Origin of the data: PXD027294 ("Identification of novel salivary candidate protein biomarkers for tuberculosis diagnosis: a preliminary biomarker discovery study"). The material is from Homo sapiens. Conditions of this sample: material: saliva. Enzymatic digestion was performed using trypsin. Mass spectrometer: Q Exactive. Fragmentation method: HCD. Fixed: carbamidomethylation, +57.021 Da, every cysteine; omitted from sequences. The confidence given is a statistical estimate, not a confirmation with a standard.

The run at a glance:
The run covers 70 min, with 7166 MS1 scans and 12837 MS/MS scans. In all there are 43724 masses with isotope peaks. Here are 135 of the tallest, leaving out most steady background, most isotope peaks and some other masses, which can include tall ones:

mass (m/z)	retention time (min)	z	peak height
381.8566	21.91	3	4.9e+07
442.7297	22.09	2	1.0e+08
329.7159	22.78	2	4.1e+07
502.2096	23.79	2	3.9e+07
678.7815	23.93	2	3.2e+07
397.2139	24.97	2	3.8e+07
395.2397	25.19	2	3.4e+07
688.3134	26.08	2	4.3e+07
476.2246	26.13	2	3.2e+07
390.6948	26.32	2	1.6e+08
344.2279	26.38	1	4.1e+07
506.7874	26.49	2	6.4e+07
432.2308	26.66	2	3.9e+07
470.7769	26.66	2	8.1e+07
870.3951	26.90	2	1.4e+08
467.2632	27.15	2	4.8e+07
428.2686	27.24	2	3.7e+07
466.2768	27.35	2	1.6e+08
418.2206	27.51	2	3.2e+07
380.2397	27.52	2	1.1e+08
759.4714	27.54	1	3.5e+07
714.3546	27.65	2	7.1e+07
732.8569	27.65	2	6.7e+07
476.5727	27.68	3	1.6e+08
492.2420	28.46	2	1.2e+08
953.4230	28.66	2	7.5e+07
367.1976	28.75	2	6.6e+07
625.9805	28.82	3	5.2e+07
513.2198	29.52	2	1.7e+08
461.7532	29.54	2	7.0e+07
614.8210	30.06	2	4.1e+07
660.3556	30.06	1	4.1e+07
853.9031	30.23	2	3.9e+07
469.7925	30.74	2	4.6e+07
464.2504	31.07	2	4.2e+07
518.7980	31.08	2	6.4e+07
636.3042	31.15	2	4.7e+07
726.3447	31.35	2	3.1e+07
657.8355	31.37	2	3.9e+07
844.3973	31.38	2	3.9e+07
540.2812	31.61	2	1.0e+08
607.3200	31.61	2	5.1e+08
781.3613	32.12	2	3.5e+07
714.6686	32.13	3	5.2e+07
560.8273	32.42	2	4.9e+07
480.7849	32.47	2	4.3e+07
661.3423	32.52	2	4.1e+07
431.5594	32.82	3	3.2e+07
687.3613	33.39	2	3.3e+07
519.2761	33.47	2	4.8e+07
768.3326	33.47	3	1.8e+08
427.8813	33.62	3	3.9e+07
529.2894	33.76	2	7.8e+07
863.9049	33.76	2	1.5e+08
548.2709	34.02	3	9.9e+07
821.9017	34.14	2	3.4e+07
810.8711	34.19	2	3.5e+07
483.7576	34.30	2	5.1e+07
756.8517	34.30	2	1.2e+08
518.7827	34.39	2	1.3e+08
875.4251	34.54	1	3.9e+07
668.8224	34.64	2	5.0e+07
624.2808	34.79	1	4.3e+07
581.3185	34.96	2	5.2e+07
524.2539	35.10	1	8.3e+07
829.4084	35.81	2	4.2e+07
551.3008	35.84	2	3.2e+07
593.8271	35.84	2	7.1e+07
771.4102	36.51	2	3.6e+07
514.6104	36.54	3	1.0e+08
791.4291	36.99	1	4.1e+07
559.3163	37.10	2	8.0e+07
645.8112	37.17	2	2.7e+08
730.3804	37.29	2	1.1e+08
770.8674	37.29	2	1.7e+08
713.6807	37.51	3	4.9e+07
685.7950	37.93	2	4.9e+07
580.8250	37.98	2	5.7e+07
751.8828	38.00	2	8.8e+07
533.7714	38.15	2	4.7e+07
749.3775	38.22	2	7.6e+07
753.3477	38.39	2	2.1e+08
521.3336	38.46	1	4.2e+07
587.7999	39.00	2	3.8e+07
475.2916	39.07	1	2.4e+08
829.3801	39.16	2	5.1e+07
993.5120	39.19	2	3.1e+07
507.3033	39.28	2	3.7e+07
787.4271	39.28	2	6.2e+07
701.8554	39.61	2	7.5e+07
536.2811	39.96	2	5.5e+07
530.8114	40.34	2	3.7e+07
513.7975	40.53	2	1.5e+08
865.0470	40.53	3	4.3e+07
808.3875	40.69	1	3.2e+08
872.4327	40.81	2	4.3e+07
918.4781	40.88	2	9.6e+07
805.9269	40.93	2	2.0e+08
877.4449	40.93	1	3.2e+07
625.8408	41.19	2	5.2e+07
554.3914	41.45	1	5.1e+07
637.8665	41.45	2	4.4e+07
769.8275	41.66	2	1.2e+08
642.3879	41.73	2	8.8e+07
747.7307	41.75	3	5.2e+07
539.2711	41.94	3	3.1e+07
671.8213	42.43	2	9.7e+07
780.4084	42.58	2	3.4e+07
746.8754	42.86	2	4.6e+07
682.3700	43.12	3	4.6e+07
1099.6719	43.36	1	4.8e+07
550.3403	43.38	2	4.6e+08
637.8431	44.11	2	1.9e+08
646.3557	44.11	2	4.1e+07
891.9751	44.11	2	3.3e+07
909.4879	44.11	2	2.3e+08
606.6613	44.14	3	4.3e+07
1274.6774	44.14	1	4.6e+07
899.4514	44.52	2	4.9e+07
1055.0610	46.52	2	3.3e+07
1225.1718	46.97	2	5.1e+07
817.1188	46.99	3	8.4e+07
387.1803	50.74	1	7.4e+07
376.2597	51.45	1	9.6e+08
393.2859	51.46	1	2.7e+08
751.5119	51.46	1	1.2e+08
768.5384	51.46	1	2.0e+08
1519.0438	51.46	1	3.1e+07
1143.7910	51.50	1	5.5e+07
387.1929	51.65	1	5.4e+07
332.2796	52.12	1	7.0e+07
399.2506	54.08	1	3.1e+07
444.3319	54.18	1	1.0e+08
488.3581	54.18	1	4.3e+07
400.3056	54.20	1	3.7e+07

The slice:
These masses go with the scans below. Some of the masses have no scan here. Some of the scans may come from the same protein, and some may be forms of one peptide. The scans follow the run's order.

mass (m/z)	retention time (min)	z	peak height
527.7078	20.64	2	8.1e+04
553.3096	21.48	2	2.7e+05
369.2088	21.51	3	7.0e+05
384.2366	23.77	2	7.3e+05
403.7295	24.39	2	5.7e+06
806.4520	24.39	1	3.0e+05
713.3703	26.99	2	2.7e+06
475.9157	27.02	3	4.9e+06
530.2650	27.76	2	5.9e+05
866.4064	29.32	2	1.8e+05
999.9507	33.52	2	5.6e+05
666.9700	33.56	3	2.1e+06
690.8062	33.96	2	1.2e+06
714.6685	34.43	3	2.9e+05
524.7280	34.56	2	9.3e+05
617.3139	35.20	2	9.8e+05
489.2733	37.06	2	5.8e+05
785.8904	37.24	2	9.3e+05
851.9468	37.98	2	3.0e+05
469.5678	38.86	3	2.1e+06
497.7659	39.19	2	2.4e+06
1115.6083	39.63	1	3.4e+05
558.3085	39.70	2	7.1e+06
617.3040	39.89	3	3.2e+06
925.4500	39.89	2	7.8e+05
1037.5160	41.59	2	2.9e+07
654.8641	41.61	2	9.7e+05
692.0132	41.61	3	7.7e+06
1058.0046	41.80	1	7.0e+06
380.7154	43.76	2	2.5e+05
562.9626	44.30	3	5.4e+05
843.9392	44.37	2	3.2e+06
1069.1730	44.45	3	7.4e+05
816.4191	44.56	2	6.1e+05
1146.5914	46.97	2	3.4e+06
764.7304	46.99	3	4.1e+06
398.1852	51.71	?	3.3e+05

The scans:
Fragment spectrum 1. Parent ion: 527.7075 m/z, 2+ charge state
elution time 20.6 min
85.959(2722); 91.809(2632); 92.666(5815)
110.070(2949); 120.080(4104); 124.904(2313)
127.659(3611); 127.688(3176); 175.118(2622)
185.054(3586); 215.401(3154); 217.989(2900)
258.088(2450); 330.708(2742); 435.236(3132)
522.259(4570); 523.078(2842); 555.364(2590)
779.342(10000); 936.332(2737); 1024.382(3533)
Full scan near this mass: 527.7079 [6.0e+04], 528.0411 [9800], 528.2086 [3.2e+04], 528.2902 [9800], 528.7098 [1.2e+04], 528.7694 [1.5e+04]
Assignments: 175.118: y_1 +R | 435.236: y_3 +PY | 522.259: y_4 +S | 779.342: y_6 +PC
Leading candidate: CDPCSPYR - near certain, 99%
Protein: Lactoperoxidase (LPO, P22079)

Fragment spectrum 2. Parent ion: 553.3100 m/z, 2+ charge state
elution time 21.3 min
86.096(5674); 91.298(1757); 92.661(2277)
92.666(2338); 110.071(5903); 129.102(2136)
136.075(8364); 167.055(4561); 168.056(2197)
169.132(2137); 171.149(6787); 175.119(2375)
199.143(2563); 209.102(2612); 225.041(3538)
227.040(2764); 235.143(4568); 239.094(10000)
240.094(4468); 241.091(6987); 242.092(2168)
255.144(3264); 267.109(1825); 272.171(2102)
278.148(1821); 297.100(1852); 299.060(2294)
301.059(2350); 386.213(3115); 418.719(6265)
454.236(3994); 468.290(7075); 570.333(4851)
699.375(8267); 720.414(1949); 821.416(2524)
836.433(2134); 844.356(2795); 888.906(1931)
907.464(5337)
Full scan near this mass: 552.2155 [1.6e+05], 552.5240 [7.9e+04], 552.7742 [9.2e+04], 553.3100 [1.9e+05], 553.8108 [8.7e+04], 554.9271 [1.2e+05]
Assignments: 175.119: y_1 +R | 386.213: y_3 +PN | 570.333: y_5 +AL | 699.375: y_6 +E | 836.433: y_7 +H | 418.719: y_7(2+) | 907.464: y_8 +A | 454.236: y_8(2+) | 199.143: b_2 +VV | 171.149: a_2 | 86.096: immonium L/I | 110.071: immonium H
Leading candidate: VVAHEALPNR - near certain, 98%
Protein: Immunoglobulin heavy constant mu (IGHM, P01871) (or a close relative)

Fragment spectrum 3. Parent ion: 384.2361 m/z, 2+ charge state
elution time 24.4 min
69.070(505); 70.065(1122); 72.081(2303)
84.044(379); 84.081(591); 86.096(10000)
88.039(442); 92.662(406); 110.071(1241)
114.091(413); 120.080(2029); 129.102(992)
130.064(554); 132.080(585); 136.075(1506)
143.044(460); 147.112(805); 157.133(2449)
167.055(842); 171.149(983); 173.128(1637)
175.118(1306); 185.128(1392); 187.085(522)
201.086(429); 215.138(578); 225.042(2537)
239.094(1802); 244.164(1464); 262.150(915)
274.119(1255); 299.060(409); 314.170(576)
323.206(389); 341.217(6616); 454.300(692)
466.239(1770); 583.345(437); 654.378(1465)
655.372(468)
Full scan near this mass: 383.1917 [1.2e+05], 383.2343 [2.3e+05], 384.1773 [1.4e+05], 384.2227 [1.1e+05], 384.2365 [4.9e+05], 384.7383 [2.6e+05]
Assignments: 147.112: y_1 +K | 244.164: y_2 +P | 341.217: y_3 +P | 454.300: y_4 +L | 583.345: y_5 +E | 654.378: y_6 +A | 185.128: b_2 +IA | 314.170: b_3 +E | 129.102: y_1-H2O | 323.206: y_3-H2O | 157.133: a_2 | 201.086: internal AE | 70.065: immonium P | 84.044: immonium E-H2O | 84.081: immonium K-NH3 | 86.096: immonium L/I
Leading candidate: IAELPPK - near certain, 99%
Protein: Immunoglobulin heavy constant mu (IGHM, P01871) (or a close relative)

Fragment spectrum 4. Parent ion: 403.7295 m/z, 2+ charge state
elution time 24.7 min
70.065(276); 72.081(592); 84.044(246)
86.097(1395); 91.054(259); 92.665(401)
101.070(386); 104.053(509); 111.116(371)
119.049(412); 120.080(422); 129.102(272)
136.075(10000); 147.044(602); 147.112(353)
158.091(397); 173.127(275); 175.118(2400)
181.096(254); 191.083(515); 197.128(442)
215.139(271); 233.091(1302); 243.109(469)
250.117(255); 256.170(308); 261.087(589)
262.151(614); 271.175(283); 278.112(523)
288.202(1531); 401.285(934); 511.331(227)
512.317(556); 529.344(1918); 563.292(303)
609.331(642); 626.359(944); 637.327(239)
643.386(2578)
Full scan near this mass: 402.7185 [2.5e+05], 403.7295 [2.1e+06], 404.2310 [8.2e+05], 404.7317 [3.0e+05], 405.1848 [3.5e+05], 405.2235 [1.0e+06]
Assignments: 175.118: y_1 +R | 288.202: y_2 +L | 401.285: y_3 +I | 243.109: b_3 +GGQ | 158.091: y_1-NH3 | 271.175: y_2-NH3 | 84.044: immonium Q-NH3 | 86.097: immonium L/I | 101.070: immonium Q | 136.075: immonium Y
Leading candidate: GGQYILR - very likely, 85% / something else - long shot, 15%
Protein: Titin (TTN, Q8WZ42)

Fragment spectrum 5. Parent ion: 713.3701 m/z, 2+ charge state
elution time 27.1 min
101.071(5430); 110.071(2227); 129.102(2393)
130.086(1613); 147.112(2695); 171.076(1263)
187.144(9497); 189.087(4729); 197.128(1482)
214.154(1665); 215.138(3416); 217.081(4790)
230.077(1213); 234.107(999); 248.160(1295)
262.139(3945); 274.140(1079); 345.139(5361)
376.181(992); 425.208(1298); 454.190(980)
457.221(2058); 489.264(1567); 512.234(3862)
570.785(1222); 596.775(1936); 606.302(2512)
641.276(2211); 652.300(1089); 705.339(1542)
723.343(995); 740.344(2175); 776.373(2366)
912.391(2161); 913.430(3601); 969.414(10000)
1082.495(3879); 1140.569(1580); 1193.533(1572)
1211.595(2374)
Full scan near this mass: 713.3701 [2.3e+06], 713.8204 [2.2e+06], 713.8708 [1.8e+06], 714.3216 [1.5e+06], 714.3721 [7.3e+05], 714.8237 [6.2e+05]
Assignments: 147.112: y_1 +K | 262.139: y_2 +D | 376.181: y_3 +N | 489.264: y_4 +L | 705.339: y_6 +TD | 776.373: y_7 +A | 913.430: y_8 +H | 457.221: y_8(2+) | 1140.569: y_11 +GGI | 570.785: y_11(2+) | 1211.595: y_12 +A | 606.302: y_12(2+) | 215.138: b_2 +TL | 129.102: y_1-H2O | 130.086: y_1-NH3 | 197.128: b_2-H2O | 187.144: a_2 | 230.077: internal ND | 110.071: immonium H
Leading candidate: TLAGGIHATDLNDK - near certain, 99%
Protein: Cystatin-D (CST5, P28325)
Probably co-isolated: SEQLGGDVESYDK, charge 2, m/z 713.82; its peaks: 217.081: b_2 | 345.139: b_3 | 512.234: y_4 | 641.276: y_5 | 740.344: y_6 | 912.391: y_8 | 969.414: y_9 | 1082.495: y_10

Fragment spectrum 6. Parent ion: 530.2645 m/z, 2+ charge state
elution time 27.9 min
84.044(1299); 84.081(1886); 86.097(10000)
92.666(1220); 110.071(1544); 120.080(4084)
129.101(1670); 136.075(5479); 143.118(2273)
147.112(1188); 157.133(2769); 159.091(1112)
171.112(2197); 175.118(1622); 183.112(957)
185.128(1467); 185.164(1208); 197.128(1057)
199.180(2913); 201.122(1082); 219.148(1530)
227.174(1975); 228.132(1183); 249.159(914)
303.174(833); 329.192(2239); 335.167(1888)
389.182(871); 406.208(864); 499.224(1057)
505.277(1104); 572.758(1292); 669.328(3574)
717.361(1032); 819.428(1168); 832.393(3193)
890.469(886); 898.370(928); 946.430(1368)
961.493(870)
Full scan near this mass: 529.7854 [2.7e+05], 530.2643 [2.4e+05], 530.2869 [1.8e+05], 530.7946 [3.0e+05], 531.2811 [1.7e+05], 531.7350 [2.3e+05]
Assignments: 175.118: y_1 +R | 303.174: y_2 +Q | 717.361: y_5 +EWV | 832.393: y_6 +D | 946.430: y_7 +N | 228.132: b_2 +LN | 84.044: immonium E-H2O | 86.097: immonium L/I | 159.091: immonium W
Leading candidate: LNDEWVQR - near certain, 98%
Protein: Cystatin-S (CST4, P01036) (or a close relative)

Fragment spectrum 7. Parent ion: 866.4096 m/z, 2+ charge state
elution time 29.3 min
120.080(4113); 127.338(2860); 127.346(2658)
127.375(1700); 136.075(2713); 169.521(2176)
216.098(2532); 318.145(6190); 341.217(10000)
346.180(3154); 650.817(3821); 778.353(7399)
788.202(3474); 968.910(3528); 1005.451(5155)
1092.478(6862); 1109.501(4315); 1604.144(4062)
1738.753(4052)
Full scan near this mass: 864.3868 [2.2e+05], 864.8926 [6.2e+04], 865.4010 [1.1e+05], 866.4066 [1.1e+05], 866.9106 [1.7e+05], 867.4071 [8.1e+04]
Assignments: no assignments
Leading candidate: not identified

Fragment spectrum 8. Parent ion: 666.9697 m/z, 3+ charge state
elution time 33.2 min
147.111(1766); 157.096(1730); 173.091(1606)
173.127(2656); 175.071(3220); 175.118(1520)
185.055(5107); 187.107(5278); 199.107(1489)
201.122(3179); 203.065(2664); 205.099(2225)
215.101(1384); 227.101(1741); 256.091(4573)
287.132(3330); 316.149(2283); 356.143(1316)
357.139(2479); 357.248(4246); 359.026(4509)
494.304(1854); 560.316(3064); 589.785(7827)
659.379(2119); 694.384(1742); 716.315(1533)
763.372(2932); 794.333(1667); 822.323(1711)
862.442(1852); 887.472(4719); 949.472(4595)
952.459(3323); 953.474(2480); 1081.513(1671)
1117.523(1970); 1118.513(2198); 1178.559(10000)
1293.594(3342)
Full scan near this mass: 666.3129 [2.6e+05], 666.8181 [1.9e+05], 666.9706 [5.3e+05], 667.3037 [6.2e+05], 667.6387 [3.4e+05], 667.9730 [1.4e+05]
Assignments: 147.111: y_1 +K | 357.248: y_3 +PI | 494.304: y_4 +H | 694.384: y_6 +AE | 952.459: y_8 +EE | 1081.513: y_9 +E | 1178.559: y_10 +P | 589.785: y_10(2+) | 1293.594: y_11 +D | 203.065: b_2 +DS | 185.055: b_2-H2O | 256.091: b_3-H2O | 357.139: b_4-H2O | 175.071: a_2 | 173.091: internal AT | 173.127: internal SL-CO | 199.107: internal PE-CO | 201.122: internal SL | 227.101: internal PE | 316.149: internal SLD | 356.143: internal PEE
Leading candidate: DSATMSLDPEEEAEHPIK - near certain, 99%
Protein: Protein-glutamine gamma-glutamyltransferase E (TGM3, Q08188)

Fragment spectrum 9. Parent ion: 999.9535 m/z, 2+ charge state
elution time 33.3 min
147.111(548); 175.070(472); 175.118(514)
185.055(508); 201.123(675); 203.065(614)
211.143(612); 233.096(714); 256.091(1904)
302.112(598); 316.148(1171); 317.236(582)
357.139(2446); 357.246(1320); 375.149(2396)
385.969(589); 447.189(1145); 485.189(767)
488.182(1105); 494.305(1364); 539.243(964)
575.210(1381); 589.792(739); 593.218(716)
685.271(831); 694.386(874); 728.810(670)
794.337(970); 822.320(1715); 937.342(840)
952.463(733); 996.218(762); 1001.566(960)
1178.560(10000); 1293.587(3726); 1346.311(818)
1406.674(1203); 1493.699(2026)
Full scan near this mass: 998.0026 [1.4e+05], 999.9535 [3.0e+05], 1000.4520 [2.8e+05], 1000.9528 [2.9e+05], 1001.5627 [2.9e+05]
The same neutral mass as scan 8, at another charge and at about the same time. The peaks in common include scan 8's y_1, y_3, y_4, y_6, y_8, y_10, y_10(2+) and y_11.
Assignments: 147.111: y_1 +K | 357.246: y_3 +PI | 494.305: y_4 +H | 694.386: y_6 +AE | 952.463: y_8 +EE | 1178.560: y_10 +PE | 589.792: y_10(2+) | 1293.587: y_11 +D | 1406.674: y_12 +L | 1493.699: y_13 +S | 203.065: b_2 +DS | 375.149: b_4 +AT | 593.218: b_6 +MS | 185.055: b_2-H2O | 256.091: b_3-H2O | 357.139: b_4-H2O | 488.182: b_5-H2O | 575.210: b_6-H2O | 175.070: a_2 | 201.123: internal SL | 211.143: internal PI | 233.096: internal TM | 316.148: internal SLD | 447.189: internal MSLD
Leading candidate: DSATMSLDPEEEAEHPIK - near certain, 99%
Protein: Protein-glutamine gamma-glutamyltransferase E (TGM3, Q08188)

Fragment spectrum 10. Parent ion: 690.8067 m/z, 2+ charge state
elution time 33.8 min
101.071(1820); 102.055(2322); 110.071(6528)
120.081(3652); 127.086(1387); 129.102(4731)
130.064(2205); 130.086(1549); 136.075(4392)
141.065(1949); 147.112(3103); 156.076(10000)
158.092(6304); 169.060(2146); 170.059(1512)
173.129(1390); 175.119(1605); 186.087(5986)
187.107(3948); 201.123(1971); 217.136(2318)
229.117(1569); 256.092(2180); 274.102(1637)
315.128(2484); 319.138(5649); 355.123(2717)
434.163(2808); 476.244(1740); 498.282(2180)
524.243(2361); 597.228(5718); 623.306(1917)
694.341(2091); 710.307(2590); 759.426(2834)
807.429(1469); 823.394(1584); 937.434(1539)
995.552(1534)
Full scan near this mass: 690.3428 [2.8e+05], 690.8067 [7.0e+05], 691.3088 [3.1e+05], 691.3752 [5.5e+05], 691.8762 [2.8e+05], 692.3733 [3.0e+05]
Assignments: 156.076: y_1 +H | 319.138: y_2 +Y | 434.163: y_3 +D | 597.228: y_4 +Y | 710.307: y_5 +I | 823.394: y_6 +L | 937.434: y_7 +N | 186.087: b_2 +NA | 315.128: b_3 +E | 169.060: b_2-NH3 | 158.092: a_2 | 102.055: immonium E | 110.071: immonium H | 136.075: immonium Y
Leading candidate: NAEENLIYDYH - near certain, 99%
Protein: Transcobalamin-1 (TCN1, P20061)

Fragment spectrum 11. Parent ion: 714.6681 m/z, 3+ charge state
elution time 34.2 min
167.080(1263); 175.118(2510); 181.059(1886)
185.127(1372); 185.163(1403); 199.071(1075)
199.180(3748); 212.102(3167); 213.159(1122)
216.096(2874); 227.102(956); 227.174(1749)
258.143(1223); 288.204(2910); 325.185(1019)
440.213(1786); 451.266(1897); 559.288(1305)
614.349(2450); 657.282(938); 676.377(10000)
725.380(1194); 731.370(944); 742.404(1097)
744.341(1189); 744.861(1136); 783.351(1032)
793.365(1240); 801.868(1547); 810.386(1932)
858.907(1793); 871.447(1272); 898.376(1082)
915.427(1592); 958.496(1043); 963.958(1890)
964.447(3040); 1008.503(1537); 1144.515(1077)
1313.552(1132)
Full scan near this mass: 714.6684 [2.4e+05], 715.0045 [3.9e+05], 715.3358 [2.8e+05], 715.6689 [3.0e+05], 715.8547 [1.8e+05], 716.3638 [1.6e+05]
Assignments: 614.349: y_5 | 742.404: y_6 +Q | 871.447: y_7 +E | 1008.503: y_8 +H | 744.341: y_12(2+) | 801.868: y_13(2+) +D | 915.427: y_15(2+) +NL | 963.958: y_16(2+) +P | 216.096: b_2 +SQ | 258.143: y_2-NH3 | 725.380: y_6-NH3 | 199.071: b_2-NH3 | 898.376: b_8-H2O | 325.185: internal PNL | 440.213: internal PNLD
Leading candidate: SQPNLDTCAFHEQPELQK - very likely, 90%
Protein: Cystatin-S (CST4, P01036) (or a close relative)

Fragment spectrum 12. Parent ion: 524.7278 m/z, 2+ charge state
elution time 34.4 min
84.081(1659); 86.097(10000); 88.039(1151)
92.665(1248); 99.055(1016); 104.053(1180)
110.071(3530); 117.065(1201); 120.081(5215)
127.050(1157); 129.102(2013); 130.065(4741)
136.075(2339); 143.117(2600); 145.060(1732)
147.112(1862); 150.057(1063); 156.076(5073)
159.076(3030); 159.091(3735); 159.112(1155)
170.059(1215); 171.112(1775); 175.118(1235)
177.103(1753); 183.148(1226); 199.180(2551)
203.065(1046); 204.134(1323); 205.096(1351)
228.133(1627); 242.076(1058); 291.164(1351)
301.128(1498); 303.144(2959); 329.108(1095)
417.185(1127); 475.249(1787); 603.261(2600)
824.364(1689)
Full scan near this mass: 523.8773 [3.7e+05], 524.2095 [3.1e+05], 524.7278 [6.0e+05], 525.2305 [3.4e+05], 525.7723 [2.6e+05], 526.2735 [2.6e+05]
Assignments: 156.076: y_1 +H | 303.144: y_2 +F | 417.185: y_3 +N | 603.261: y_4 +W | 145.060: b_2 +GS | 127.050: b_2-H2O | 242.076: b_3-H2O | 329.108: b_4-H2O | 117.065: a_2 | 88.039: immonium D | 110.071: immonium H | 120.081: immonium F | 159.091: immonium W
Leading candidate: GSDSVWNFH - near certain, 99%
Protein: Protein-glutamine gamma-glutamyltransferase E (TGM3, Q08188)

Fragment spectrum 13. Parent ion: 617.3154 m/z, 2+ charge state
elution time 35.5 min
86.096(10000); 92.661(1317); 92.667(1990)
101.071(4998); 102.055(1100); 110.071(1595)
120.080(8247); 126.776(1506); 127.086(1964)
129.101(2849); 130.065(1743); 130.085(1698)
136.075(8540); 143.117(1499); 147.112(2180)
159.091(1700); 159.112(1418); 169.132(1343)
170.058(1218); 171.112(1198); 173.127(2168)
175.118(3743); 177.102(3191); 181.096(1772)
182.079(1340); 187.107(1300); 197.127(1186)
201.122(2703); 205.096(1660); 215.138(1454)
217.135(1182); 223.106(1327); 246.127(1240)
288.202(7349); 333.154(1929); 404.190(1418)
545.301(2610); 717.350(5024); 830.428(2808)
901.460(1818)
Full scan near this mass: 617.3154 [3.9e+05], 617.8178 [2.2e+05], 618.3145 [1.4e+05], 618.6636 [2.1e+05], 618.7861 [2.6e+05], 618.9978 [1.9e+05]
Assignments: 175.118: y_1 +R | 288.202: y_2 +I | 545.301: y_5 +AAD | 717.350: y_7 +GD | 830.428: y_8 +L | 205.096: b_2 +GF | 333.154: b_3 +Q | 404.190: b_4 +A | 177.102: a_2 | 143.117: internal LG-CO | 171.112: internal LG | 86.096: immonium L/I | 101.071: immonium Q | 120.080: immonium F
Leading candidate: GFQALGDAADIR - near certain, 99%
Protein: Metalloproteinase inhibitor 1 (TIMP1, P01033)

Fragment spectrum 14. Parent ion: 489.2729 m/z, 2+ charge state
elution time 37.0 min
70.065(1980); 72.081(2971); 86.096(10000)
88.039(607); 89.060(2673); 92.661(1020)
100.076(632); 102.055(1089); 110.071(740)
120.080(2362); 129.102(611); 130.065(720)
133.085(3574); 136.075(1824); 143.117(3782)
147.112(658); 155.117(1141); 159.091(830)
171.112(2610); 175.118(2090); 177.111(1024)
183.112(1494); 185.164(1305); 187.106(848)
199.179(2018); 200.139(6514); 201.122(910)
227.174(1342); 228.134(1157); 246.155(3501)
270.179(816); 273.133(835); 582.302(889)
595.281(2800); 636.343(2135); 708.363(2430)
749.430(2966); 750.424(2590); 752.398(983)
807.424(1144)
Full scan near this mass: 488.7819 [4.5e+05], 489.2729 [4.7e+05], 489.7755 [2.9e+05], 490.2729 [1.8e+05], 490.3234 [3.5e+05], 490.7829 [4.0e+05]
Assignments: 175.118: y_1 +R | 246.155: y_2 +A | 595.281: y_5 +SFD | 708.363: y_6 +I | 171.112: b_2 +GI | 270.179: b_3 +V | 143.117: a_2 | 183.112: internal IS-H2O | 201.122: internal IS | 72.081: immonium V | 86.096: immonium L/I | 88.039: immonium D | 120.080: immonium F
Leading candidate: GIVISFDAR - near certain, 99%
Protein: Phosphopentomutase (PGM2, Q96G03)

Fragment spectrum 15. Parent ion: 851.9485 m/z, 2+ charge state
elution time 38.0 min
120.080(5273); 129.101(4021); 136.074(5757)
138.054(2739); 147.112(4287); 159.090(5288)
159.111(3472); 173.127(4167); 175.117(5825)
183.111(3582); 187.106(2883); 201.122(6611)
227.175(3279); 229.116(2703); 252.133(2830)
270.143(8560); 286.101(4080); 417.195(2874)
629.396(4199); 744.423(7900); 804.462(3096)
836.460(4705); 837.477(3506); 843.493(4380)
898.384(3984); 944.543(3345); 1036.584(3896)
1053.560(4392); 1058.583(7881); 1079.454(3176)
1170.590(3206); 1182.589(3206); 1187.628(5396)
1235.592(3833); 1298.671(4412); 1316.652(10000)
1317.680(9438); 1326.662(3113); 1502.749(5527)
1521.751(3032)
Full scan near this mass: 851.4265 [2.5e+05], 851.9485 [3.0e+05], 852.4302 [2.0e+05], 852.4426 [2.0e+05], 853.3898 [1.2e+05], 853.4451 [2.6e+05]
Assignments: 175.117: y_1 +R | 629.396: y_5 | 744.423: y_6 +D | 843.493: y_7 +V | 944.543: y_8 +T | 1058.583: y_9 +N | 1187.628: y_10 +E | 1316.652: y_11 +E | 1502.749: y_13 +SV | 201.122: b_2 +VT | 1170.590: y_10-NH3 | 1298.671: y_11-H2O | 183.111: b_2-H2O | 270.143: b_3-H2O | 173.127: a_2 | 159.111: internal SV-CO | 187.106: internal SV | 227.175: internal IL | 229.116: internal VE | 417.195: internal TSVE
Leading candidate: VTSVEENTVDVEILR - near certain, 99%
Protein: Desmocollin-2 (DSC2, Q02487)

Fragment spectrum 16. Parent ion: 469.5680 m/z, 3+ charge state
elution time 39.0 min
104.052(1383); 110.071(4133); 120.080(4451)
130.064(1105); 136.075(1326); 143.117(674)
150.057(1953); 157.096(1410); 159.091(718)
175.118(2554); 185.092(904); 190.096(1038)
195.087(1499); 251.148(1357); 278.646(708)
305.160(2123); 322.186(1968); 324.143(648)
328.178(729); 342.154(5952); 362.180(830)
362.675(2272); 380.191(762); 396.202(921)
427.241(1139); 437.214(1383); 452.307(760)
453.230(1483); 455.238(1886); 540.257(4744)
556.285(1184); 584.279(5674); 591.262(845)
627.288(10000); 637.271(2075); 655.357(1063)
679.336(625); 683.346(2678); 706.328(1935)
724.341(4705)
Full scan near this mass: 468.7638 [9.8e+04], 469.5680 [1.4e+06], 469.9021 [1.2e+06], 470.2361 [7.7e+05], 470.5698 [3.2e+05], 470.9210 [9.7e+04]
Assignments: 175.118: y_1 +R | 322.186: y_2 +F | 453.230: y_3 +M | 540.257: y_4 +S | 627.288: y_5 +S | 724.341: y_6 +P | 362.675: y_6(2+) | 342.154: b_3 +FGH | 455.238: b_4 +L | 584.279: b_5 +E | 683.346: b_6 +V | 305.160: y_2-NH3 | 706.328: y_6-H2O | 324.143: b_3-H2O | 427.241: a_4 | 556.285: a_5 | 655.357: a_6 | 157.096: internal PS-CO | 185.092: internal PS | 195.087: internal GH | 251.148: internal HL | 362.180: internal HLE-H2O | 380.191: internal HLE | 437.214: internal GHLE | 104.052: immonium M | 110.071: immonium H | 120.080: immonium F
Leading candidate: FGHLEVPSSMFR - near certain, 99%
Protein: Lactoperoxidase (LPO, P22079)

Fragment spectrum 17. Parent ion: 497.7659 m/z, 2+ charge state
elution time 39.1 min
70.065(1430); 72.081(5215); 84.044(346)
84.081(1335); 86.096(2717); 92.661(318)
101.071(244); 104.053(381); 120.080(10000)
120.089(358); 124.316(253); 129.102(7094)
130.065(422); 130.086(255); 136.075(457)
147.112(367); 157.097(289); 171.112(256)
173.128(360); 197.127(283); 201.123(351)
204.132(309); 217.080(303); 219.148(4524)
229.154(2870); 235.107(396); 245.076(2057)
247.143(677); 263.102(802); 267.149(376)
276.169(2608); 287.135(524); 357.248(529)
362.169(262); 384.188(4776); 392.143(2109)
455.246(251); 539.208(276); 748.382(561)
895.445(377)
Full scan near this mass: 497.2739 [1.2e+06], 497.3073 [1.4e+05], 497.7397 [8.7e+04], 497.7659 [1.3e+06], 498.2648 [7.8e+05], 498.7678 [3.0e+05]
Assignments: 229.154: y_2 +PL | 357.248: y_3 +K | 748.382: y_6 +DEF | 895.445: y_7 +F | 247.143: b_2 +VF | 362.169: b_3 +D | 219.148: a_2 | 217.080: internal DE-CO | 235.107: internal FD-CO | 245.076: internal DE | 263.102: internal FD | 276.169: internal FK | 392.143: internal FDE | 539.208: internal FDEF | 70.065: immonium P | 72.081: immonium V | 84.044: immonium E-H2O | 84.081: immonium K-NH3 | 86.096: immonium L/I | 120.080: immonium F
Leading candidate: VFDEFKPL - toss-up, 55% / something else - toss-up, 45%
Protein: Albumin (ALB, P02768), if the peptide is right

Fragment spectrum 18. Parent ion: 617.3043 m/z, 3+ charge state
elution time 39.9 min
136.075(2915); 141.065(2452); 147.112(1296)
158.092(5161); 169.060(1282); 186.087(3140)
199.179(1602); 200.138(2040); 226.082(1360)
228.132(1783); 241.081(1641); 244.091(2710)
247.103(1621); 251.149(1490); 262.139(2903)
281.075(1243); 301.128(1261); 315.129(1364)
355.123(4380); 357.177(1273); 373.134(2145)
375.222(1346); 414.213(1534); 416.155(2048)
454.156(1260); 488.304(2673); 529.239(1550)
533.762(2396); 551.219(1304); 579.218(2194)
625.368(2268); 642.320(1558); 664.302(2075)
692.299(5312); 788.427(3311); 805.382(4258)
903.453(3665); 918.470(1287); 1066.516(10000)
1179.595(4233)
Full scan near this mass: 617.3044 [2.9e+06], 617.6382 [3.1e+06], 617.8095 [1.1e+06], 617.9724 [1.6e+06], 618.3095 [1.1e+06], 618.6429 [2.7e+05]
Relative to scan 10, this peptide measures about 469.29 Da heavier. Shared peaks include scan 10's b_2 and b_3. Moved by the same mass: that scan's y_1 to 625.368 (y_5 here), y_2 to 788.427 (y_6 here), y_3 to 903.453 (y_7 here), y_4 to 1066.516 (y_8 here), y_5 to 1179.595 (y_9 here).
Assignments: 147.112: y_1 +K | 262.139: y_2 +D | 375.222: y_3 +I | 488.304: y_4 +L | 625.368: y_5 +H | 788.427: y_6 +Y | 903.453: y_7 +D | 1066.516: y_8 +Y | 533.762: y_8(2+) | 1179.595: y_9 +I | 186.087: b_2 +NA | 315.129: b_3 +E | 169.060: b_2-NH3 | 158.092: a_2 | 200.138: internal NL-CO | 226.082: internal EN-H2O | 228.132: internal NL | 244.091: internal EN | 251.149: internal HL | 301.128: internal YH | 355.123: internal EEN-H2O | 357.177: internal ENL | 373.134: internal EEN | 414.213: internal YHL | 416.155: internal DYH | 529.239: internal DYHL | 579.218: internal YDYH | 136.075: immonium Y
Leading candidate: NAEENLIYDYHLIDK - near certain, 99%
Protein: Transcobalamin-1 (TCN1, P20061)

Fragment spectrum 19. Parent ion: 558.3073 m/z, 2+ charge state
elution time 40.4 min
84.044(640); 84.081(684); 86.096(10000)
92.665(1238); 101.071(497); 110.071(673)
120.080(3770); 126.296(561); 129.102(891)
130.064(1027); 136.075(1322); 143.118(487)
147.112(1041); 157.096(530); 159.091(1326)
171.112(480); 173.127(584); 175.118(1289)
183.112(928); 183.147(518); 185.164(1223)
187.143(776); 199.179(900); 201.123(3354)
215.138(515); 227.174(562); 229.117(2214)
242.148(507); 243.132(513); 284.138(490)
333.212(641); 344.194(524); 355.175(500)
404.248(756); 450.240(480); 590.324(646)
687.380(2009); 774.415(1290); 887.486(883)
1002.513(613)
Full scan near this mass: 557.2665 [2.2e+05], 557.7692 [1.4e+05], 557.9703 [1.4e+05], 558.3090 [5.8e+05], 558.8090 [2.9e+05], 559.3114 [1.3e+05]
Assignments: 147.112: y_1 +K | 333.212: y_3 +SV | 404.248: y_4 +A | 590.324: y_5 +W | 687.380: y_6 +P | 344.194: y_6(2+) | 774.415: y_7 +S | 887.486: y_8 +L | 1002.513: y_9 +D | 229.117: b_2 +LD | 129.102: y_1-H2O | 201.123: a_2 | 284.138: internal PW | 355.175: internal PWA | 84.081: immonium K-NH3 | 86.096: immonium L/I | 159.091: immonium W
Leading candidate: LDLSPWASVK - near certain, 99%
Protein: Lactoperoxidase (LPO, P22079)

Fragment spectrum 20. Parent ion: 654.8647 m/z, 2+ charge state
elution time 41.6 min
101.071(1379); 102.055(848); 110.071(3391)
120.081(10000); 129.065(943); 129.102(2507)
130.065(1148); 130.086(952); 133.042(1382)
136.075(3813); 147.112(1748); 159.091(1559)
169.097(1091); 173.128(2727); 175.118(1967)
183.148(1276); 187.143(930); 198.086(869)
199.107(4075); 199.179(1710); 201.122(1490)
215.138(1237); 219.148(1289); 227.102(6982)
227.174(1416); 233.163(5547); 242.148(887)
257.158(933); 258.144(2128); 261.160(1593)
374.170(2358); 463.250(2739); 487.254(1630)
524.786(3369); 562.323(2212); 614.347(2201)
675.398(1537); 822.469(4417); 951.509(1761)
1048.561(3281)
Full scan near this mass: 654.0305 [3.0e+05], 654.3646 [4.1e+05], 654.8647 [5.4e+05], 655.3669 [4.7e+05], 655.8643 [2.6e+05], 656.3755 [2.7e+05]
Assignments: 147.112: y_1 +K | 463.250: y_4 +STQ | 562.323: y_5 +V | 675.398: y_6 +L | 822.469: y_7 +F | 951.509: y_8 +E | 1048.561: y_9 +P | 524.786: y_9(2+) | 261.160: b_2 +FL | 487.254: b_4 +PE | 129.102: y_1-H2O | 130.086: y_1-NH3 | 257.158: y_2-H2O | 258.144: y_2-NH3 | 233.163: a_2 | 199.107: internal PE-CO | 227.102: internal PE | 374.170: internal PEF | 101.071: immonium Q | 102.055: immonium E | 120.081: immonium F
Leading candidate: FLPEFLVSTQK - near certain, 99%
Protein: Leukocyte elastase inhibitor (SERPINB1, P30740)

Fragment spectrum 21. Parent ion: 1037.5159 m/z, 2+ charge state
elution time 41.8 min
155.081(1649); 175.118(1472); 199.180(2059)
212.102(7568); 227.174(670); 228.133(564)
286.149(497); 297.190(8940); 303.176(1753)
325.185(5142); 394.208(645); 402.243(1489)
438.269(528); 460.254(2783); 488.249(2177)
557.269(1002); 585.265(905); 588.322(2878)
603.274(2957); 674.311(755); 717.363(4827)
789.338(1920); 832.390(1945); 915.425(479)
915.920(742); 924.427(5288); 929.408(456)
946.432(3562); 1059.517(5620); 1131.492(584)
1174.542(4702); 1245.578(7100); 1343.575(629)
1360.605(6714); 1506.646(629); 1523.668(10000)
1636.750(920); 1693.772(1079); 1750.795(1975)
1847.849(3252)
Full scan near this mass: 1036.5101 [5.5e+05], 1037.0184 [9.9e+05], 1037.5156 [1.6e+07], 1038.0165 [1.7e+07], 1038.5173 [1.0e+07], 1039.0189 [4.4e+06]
Against scan 6, this peptide measures about 1014.50 Da heavier. Recurring here: that scan's y_1, y_2, y_5, y_6 and y_7.
Assignments: 175.118: y_1 +R | 303.176: y_2 +Q | 402.243: y_3 +V | 588.322: y_4 +W | 717.363: y_5 +E | 832.390: y_6 +D | 946.432: y_7 +N | 1059.517: y_8 +L | 1174.542: y_9 +D | 1245.578: y_10 +A | 1360.605: y_11 +D | 1523.668: y_12 +Y | 1636.750: y_13 +I | 1693.772: y_14 +G | 1750.795: y_15 +G | 1847.849: y_16 +P | 924.427: y_16(2+) | 227.174: b_2 +II | 438.269: b_5 +PGG | 286.149: y_2-NH3 | 929.408: y_7-NH3 | 1343.575: y_11-NH3 | 1506.646: y_12-NH3 | 915.425: y_16-H2O(2+) | 915.920: y_16-NH3(2+) | 199.180: a_2 | 155.081: internal PG | 212.102: internal PGG | 228.133: internal LN | 325.185: internal IPGG | 488.249: internal PGGIY | 603.274: internal PGGIYD
Leading candidate: IIPGGIYDADLNDEWVQR - near certain, 99%
Protein: Cystatin-S (CST4, P01036)

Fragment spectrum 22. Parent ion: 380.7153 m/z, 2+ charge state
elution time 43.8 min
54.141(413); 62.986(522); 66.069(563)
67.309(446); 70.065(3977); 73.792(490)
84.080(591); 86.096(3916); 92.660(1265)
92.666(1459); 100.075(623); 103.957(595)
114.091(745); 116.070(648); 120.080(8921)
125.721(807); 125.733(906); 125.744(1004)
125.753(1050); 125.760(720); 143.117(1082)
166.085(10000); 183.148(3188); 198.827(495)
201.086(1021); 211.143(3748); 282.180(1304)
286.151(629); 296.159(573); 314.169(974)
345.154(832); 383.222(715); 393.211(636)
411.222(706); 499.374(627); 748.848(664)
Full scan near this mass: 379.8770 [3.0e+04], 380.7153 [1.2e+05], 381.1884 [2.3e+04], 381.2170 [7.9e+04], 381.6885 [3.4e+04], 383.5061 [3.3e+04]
Assignments: no assignments
Leading candidate: no peptide assigned

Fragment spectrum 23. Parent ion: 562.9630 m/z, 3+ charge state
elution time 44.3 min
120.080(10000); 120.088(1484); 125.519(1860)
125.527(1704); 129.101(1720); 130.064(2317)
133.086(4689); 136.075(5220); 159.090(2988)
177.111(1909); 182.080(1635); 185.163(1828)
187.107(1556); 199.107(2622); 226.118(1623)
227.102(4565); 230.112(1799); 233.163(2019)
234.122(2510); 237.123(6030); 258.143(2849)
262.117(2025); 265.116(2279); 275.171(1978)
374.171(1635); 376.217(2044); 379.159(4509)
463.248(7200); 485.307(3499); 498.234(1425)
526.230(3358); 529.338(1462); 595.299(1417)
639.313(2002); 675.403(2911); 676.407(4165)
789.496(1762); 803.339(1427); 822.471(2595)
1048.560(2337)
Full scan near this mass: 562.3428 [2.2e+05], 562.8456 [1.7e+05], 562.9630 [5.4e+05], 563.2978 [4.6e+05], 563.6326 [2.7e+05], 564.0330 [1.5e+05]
Compared with scan 20, the neutral mass is about 378.15 Da heavier. The peaks in common include scan 20's y_4, y_6, y_7 and y_9. Moved by the same mass: scan 20's b_2 to 639.313 (b_5 here).
Assignments: 275.171: y_2 +QK | 376.217: y_3 +T | 463.248: y_4 +S | 675.403: y_6 +LV | 822.471: y_7 +F | 1048.560: y_9 +PE | 265.116: b_2 +TY | 379.159: b_3 +N | 526.230: b_4 +F | 639.313: b_5 +L | 129.101: y_1-H2O | 258.143: y_2-NH3 | 237.123: a_2 | 498.234: a_4 | 187.107: internal VS | 199.107: internal PE-CO | 227.102: internal PE | 230.112: internal TQ | 234.122: internal NF-CO | 262.117: internal NF | 374.171: internal PEF | 120.080: immonium F | 136.075: immonium Y
Leading candidate: TYNFLPEFLVSTQK - near certain, 99%
Protein: Leukocyte elastase inhibitor (SERPINB1, P30740)

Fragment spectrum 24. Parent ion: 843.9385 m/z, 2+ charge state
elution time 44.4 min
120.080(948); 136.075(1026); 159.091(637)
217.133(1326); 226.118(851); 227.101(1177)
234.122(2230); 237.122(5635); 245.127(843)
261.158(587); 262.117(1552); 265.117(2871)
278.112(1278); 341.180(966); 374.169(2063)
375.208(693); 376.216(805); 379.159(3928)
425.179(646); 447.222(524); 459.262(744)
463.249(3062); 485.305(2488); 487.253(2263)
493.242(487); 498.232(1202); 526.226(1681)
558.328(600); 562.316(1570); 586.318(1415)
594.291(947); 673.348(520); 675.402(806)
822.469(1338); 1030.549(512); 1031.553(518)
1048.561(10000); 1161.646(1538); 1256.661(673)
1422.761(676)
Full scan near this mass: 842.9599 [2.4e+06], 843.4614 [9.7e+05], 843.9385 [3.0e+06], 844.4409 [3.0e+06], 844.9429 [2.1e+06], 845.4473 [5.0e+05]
The same neutral mass as scan 23, at another charge and at about the same time. The peaks in common include that scan's b_2, b_3, b_4, y_3, y_4, y_6, y_7 and y_9.
Assignments: 376.216: y_3 +TQK | 463.249: y_4 +S | 562.316: y_5 +V | 675.402: y_6 +L | 822.469: y_7 +F | 1048.561: y_9 +PE | 1161.646: y_10 +L | 1422.761: y_12 +NF | 265.117: b_2 +TY | 379.159: b_3 +N | 526.226: b_4 +F | 1030.549: y_9-H2O | 237.122: a_2 | 498.232: a_4 | 227.101: internal PE | 234.122: internal NF-CO | 261.158: internal FL | 262.117: internal NF | 278.112: internal YN | 374.169: internal PEF | 425.179: internal YNF | 487.253: internal FLPE | 586.318: internal PEFLV | 673.348: internal PEFLVS | 120.080: immonium F | 136.075: immonium Y | 1031.553: y_9-H2O 13C
Leading candidate: TYNFLPEFLVSTQK - near certain, 99%
Protein: Leukocyte elastase inhibitor (SERPINB1, P30740)

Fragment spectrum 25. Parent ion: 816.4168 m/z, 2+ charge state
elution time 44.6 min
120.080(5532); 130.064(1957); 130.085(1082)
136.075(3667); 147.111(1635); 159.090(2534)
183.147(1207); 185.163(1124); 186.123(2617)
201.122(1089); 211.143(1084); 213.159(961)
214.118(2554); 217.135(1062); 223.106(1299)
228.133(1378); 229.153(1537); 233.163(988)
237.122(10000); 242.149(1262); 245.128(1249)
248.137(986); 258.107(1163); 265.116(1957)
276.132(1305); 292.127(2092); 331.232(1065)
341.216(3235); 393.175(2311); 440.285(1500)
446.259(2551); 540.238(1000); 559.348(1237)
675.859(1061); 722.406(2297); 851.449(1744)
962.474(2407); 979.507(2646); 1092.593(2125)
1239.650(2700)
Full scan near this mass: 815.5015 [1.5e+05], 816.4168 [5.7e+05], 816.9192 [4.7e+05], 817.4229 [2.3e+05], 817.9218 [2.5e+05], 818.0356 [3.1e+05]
Assignments: 147.111: y_1 +K | 331.232: y_3 +AI | 446.259: y_4 +D | 559.348: y_5 +L | 722.406: y_6 +Y | 851.449: y_7 +E | 979.507: y_8 +Q | 1092.593: y_9 +L | 1239.650: y_10 +F | 265.116: b_2 +TY | 393.175: b_3 +Q | 540.238: b_4 +F | 130.085: y_1-NH3 | 962.474: y_8-NH3 | 675.859: y_11-NH3(2+) | 237.122: a_2 | 242.149: internal LQ | 248.137: internal QF-CO | 258.107: internal QE | 276.132: internal QF | 292.127: internal YQ | 120.080: immonium F | 136.075: immonium Y
Leading candidate: TYQFLQEYLDAIK - near certain, 99%
Protein: Serpin B4 (SERPINB4, P48594)

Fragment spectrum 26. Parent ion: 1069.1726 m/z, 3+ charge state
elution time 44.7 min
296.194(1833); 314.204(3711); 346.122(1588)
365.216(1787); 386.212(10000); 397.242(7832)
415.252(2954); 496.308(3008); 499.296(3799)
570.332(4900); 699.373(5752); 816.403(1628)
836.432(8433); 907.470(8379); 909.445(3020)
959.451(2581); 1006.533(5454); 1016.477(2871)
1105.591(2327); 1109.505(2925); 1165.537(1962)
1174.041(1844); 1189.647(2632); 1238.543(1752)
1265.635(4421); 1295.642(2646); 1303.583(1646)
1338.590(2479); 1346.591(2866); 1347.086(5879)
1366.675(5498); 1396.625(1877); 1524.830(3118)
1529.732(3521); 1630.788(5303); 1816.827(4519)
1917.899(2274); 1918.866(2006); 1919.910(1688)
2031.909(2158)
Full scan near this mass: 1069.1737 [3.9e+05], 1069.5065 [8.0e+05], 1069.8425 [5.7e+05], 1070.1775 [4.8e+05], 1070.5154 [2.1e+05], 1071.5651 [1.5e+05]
Relative to scan 2, this peptide measures about 2099.89 Da heavier. Recurring here: that scan's y_3, y_5, y_6, y_7 and y_8.
Assignments: 386.212: y_3 +PNR | 499.296: y_4 +L | 570.332: y_5 +A | 699.373: y_6 +E | 836.432: y_7 +H | 907.470: y_8 +A | 1006.533: y_9 +V | 1105.591: y_10 +V | 1265.635: y_11 +C | 1366.675: y_12 +T | 1529.732: y_13 +Y | 1630.788: y_14 +T | 1917.899: y_17 +TGE | 959.451: y_17(2+) | 1016.477: y_18(2+) +N | 1109.505: y_19(2+) +W | 1174.041: y_20(2+) +E | 1238.543: y_21(2+) +E | 1346.591: y_23(2+) +SE | 314.204: b_3 +SIL | 415.252: b_4 +T | 296.194: b_3-H2O | 397.242: b_4-H2O | 496.308: b_5-H2O | 346.122: internal SEE | 1347.086: y_23(2+) 13C
Leading candidate: SILTVSEEEWNTGETYTCVVAHEALPNR - near certain, 99%
Protein: Immunoglobulin heavy constant mu (IGHM, P01871)

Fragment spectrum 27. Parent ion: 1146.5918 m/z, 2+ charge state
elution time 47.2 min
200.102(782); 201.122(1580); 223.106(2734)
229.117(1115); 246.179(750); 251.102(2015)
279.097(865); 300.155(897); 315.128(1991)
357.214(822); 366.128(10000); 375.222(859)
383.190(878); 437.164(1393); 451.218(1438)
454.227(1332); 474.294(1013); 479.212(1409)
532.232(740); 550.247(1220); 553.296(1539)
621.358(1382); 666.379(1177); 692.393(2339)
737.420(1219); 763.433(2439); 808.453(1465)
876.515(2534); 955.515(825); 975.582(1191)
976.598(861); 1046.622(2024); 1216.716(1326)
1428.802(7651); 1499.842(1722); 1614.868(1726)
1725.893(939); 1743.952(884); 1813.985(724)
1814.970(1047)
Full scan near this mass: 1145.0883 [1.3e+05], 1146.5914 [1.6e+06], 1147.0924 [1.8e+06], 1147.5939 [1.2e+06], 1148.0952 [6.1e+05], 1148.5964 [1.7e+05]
Assignments: 246.179: y_2 +VK | 375.222: y_3 +E | 474.294: y_4 +V | 621.358: y_5 +F | 692.393: y_6 +A | 763.433: y_7 +A | 876.515: y_8 +L | 975.582: y_9 +V | 1046.622: y_10 +A | 1216.716: y_12 +GL | 666.379: y_13(2+) +D | 1428.802: y_14 +P | 1499.842: y_15 +A | 1614.868: y_16 +D | 251.102: b_2 +SY | 366.128: b_3 +D | 479.212: b_4 +I | 550.247: b_5 +A | 357.214: y_3-H2O | 1725.893: y_17-NH3 | 955.515: y_19-NH3(2+) | 223.106: a_2 | 451.218: a_4 | 200.102: internal AQ | 201.122: internal DI-CO | 229.117: internal DI | 279.097: internal YD | 300.155: internal DIA | 315.128: internal AQD | 383.190: internal PDGL | 454.227: internal PDGLA | 553.296: internal PDGLAV
Leading candidate: SYDIAQDAPDGLAVLAAFVEVK - near certain, 99%
Protein: Carbonic anhydrase 6 (CA6, P23280)

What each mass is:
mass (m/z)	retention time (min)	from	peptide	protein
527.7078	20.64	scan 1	CDPCSPYR	LPO
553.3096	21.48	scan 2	VVAHEALPNR	IGHM (or a close relative)
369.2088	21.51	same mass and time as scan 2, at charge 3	VVAHEALPNR	IGHM (or a close relative)
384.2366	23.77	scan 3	IAELPPK	IGHM (or a close relative)
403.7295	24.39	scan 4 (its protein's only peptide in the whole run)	GGQYILR	TTN (rests on one peptide)
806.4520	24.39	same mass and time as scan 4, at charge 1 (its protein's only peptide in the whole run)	GGQYILR	TTN (rests on one peptide)
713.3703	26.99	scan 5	TLAGGIHATDLNDK	CST5
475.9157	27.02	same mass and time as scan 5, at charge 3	TLAGGIHATDLNDK	CST5
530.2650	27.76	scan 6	LNDEWVQR	CST4 (or a close relative)
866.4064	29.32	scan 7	unassigned	-
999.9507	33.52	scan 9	DSATMSLDPEEEAEHPIK	TGM3
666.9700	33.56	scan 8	DSATMSLDPEEEAEHPIK	TGM3
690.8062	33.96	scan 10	NAEENLIYDYH	TCN1
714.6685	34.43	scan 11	SQPNLDTCAFHEQPELQK	CST4 (or a close relative)
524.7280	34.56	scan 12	GSDSVWNFH	TGM3
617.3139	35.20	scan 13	GFQALGDAADIR	TIMP1
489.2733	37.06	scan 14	GIVISFDAR	PGM2
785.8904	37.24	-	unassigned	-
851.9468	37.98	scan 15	VTSVEENTVDVEILR	DSC2
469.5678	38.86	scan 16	FGHLEVPSSMFR	LPO
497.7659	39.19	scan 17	VFDEFKPL (uncertain)	ALB, if the peptide is right
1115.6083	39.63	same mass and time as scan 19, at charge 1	LDLSPWASVK	LPO
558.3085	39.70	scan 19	LDLSPWASVK	LPO
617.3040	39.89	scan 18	NAEENLIYDYHLIDK	TCN1
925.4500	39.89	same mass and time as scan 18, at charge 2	NAEENLIYDYHLIDK	TCN1
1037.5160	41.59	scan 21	IIPGGIYDADLNDEWVQR	CST4
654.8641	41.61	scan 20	FLPEFLVSTQK	SERPINB1
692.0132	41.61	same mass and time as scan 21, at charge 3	IIPGGIYDADLNDEWVQR	CST4
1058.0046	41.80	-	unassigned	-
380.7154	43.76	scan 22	unassigned	-
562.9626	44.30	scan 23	TYNFLPEFLVSTQK	SERPINB1
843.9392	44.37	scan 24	TYNFLPEFLVSTQK	SERPINB1
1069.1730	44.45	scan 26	SILTVSEEEWNTGETYTCVVAHEALPNR	IGHM
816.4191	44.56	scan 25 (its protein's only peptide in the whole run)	TYQFLQEYLDAIK	SERPINB4 (rests on one peptide)
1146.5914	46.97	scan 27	SYDIAQDAPDGLAVLAAFVEVK	CA6
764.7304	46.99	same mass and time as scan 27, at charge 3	SYDIAQDAPDGLAVLAAFVEVK	CA6
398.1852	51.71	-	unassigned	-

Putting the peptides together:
- Scans 1, 16 and 19: 3 peptides of Lactoperoxidase (LPO, P22079). These scans cover residues 132-139, 466-477 and 702-711 of its 712 residues.
- Scans 2, 3 and 26: 3 peptides of Immunoglobulin heavy constant mu (IGHM, P01871). These scans cover residues 106-112 and 396-423 of its 474 residues. 2 of the peptides could also come from a close relative.
- Scans 6, 11 and 21: 3 peptides of Cystatin-S (CST4, P01036). These scans cover residues 29-46 and 97-114 of its 141 residues. 2 of the peptides could also come from a close relative.
- Scans 8, 9 and 12: 2 peptides of Protein-glutamine gamma-glutamyltransferase E (TGM3, Q08188). These scans cover residues 323-331 and 537-554 of its 693 residues.
- Scans 10 and 18: 2 peptides of Transcobalamin-1 (TCN1, P20061). These scans cover residues 107-121 of its 433 residues.
- Scans 20, 23 and 24: 2 peptides of Leukocyte elastase inhibitor (SERPINB1, P30740). These scans cover residues 97-110 of its 379 residues.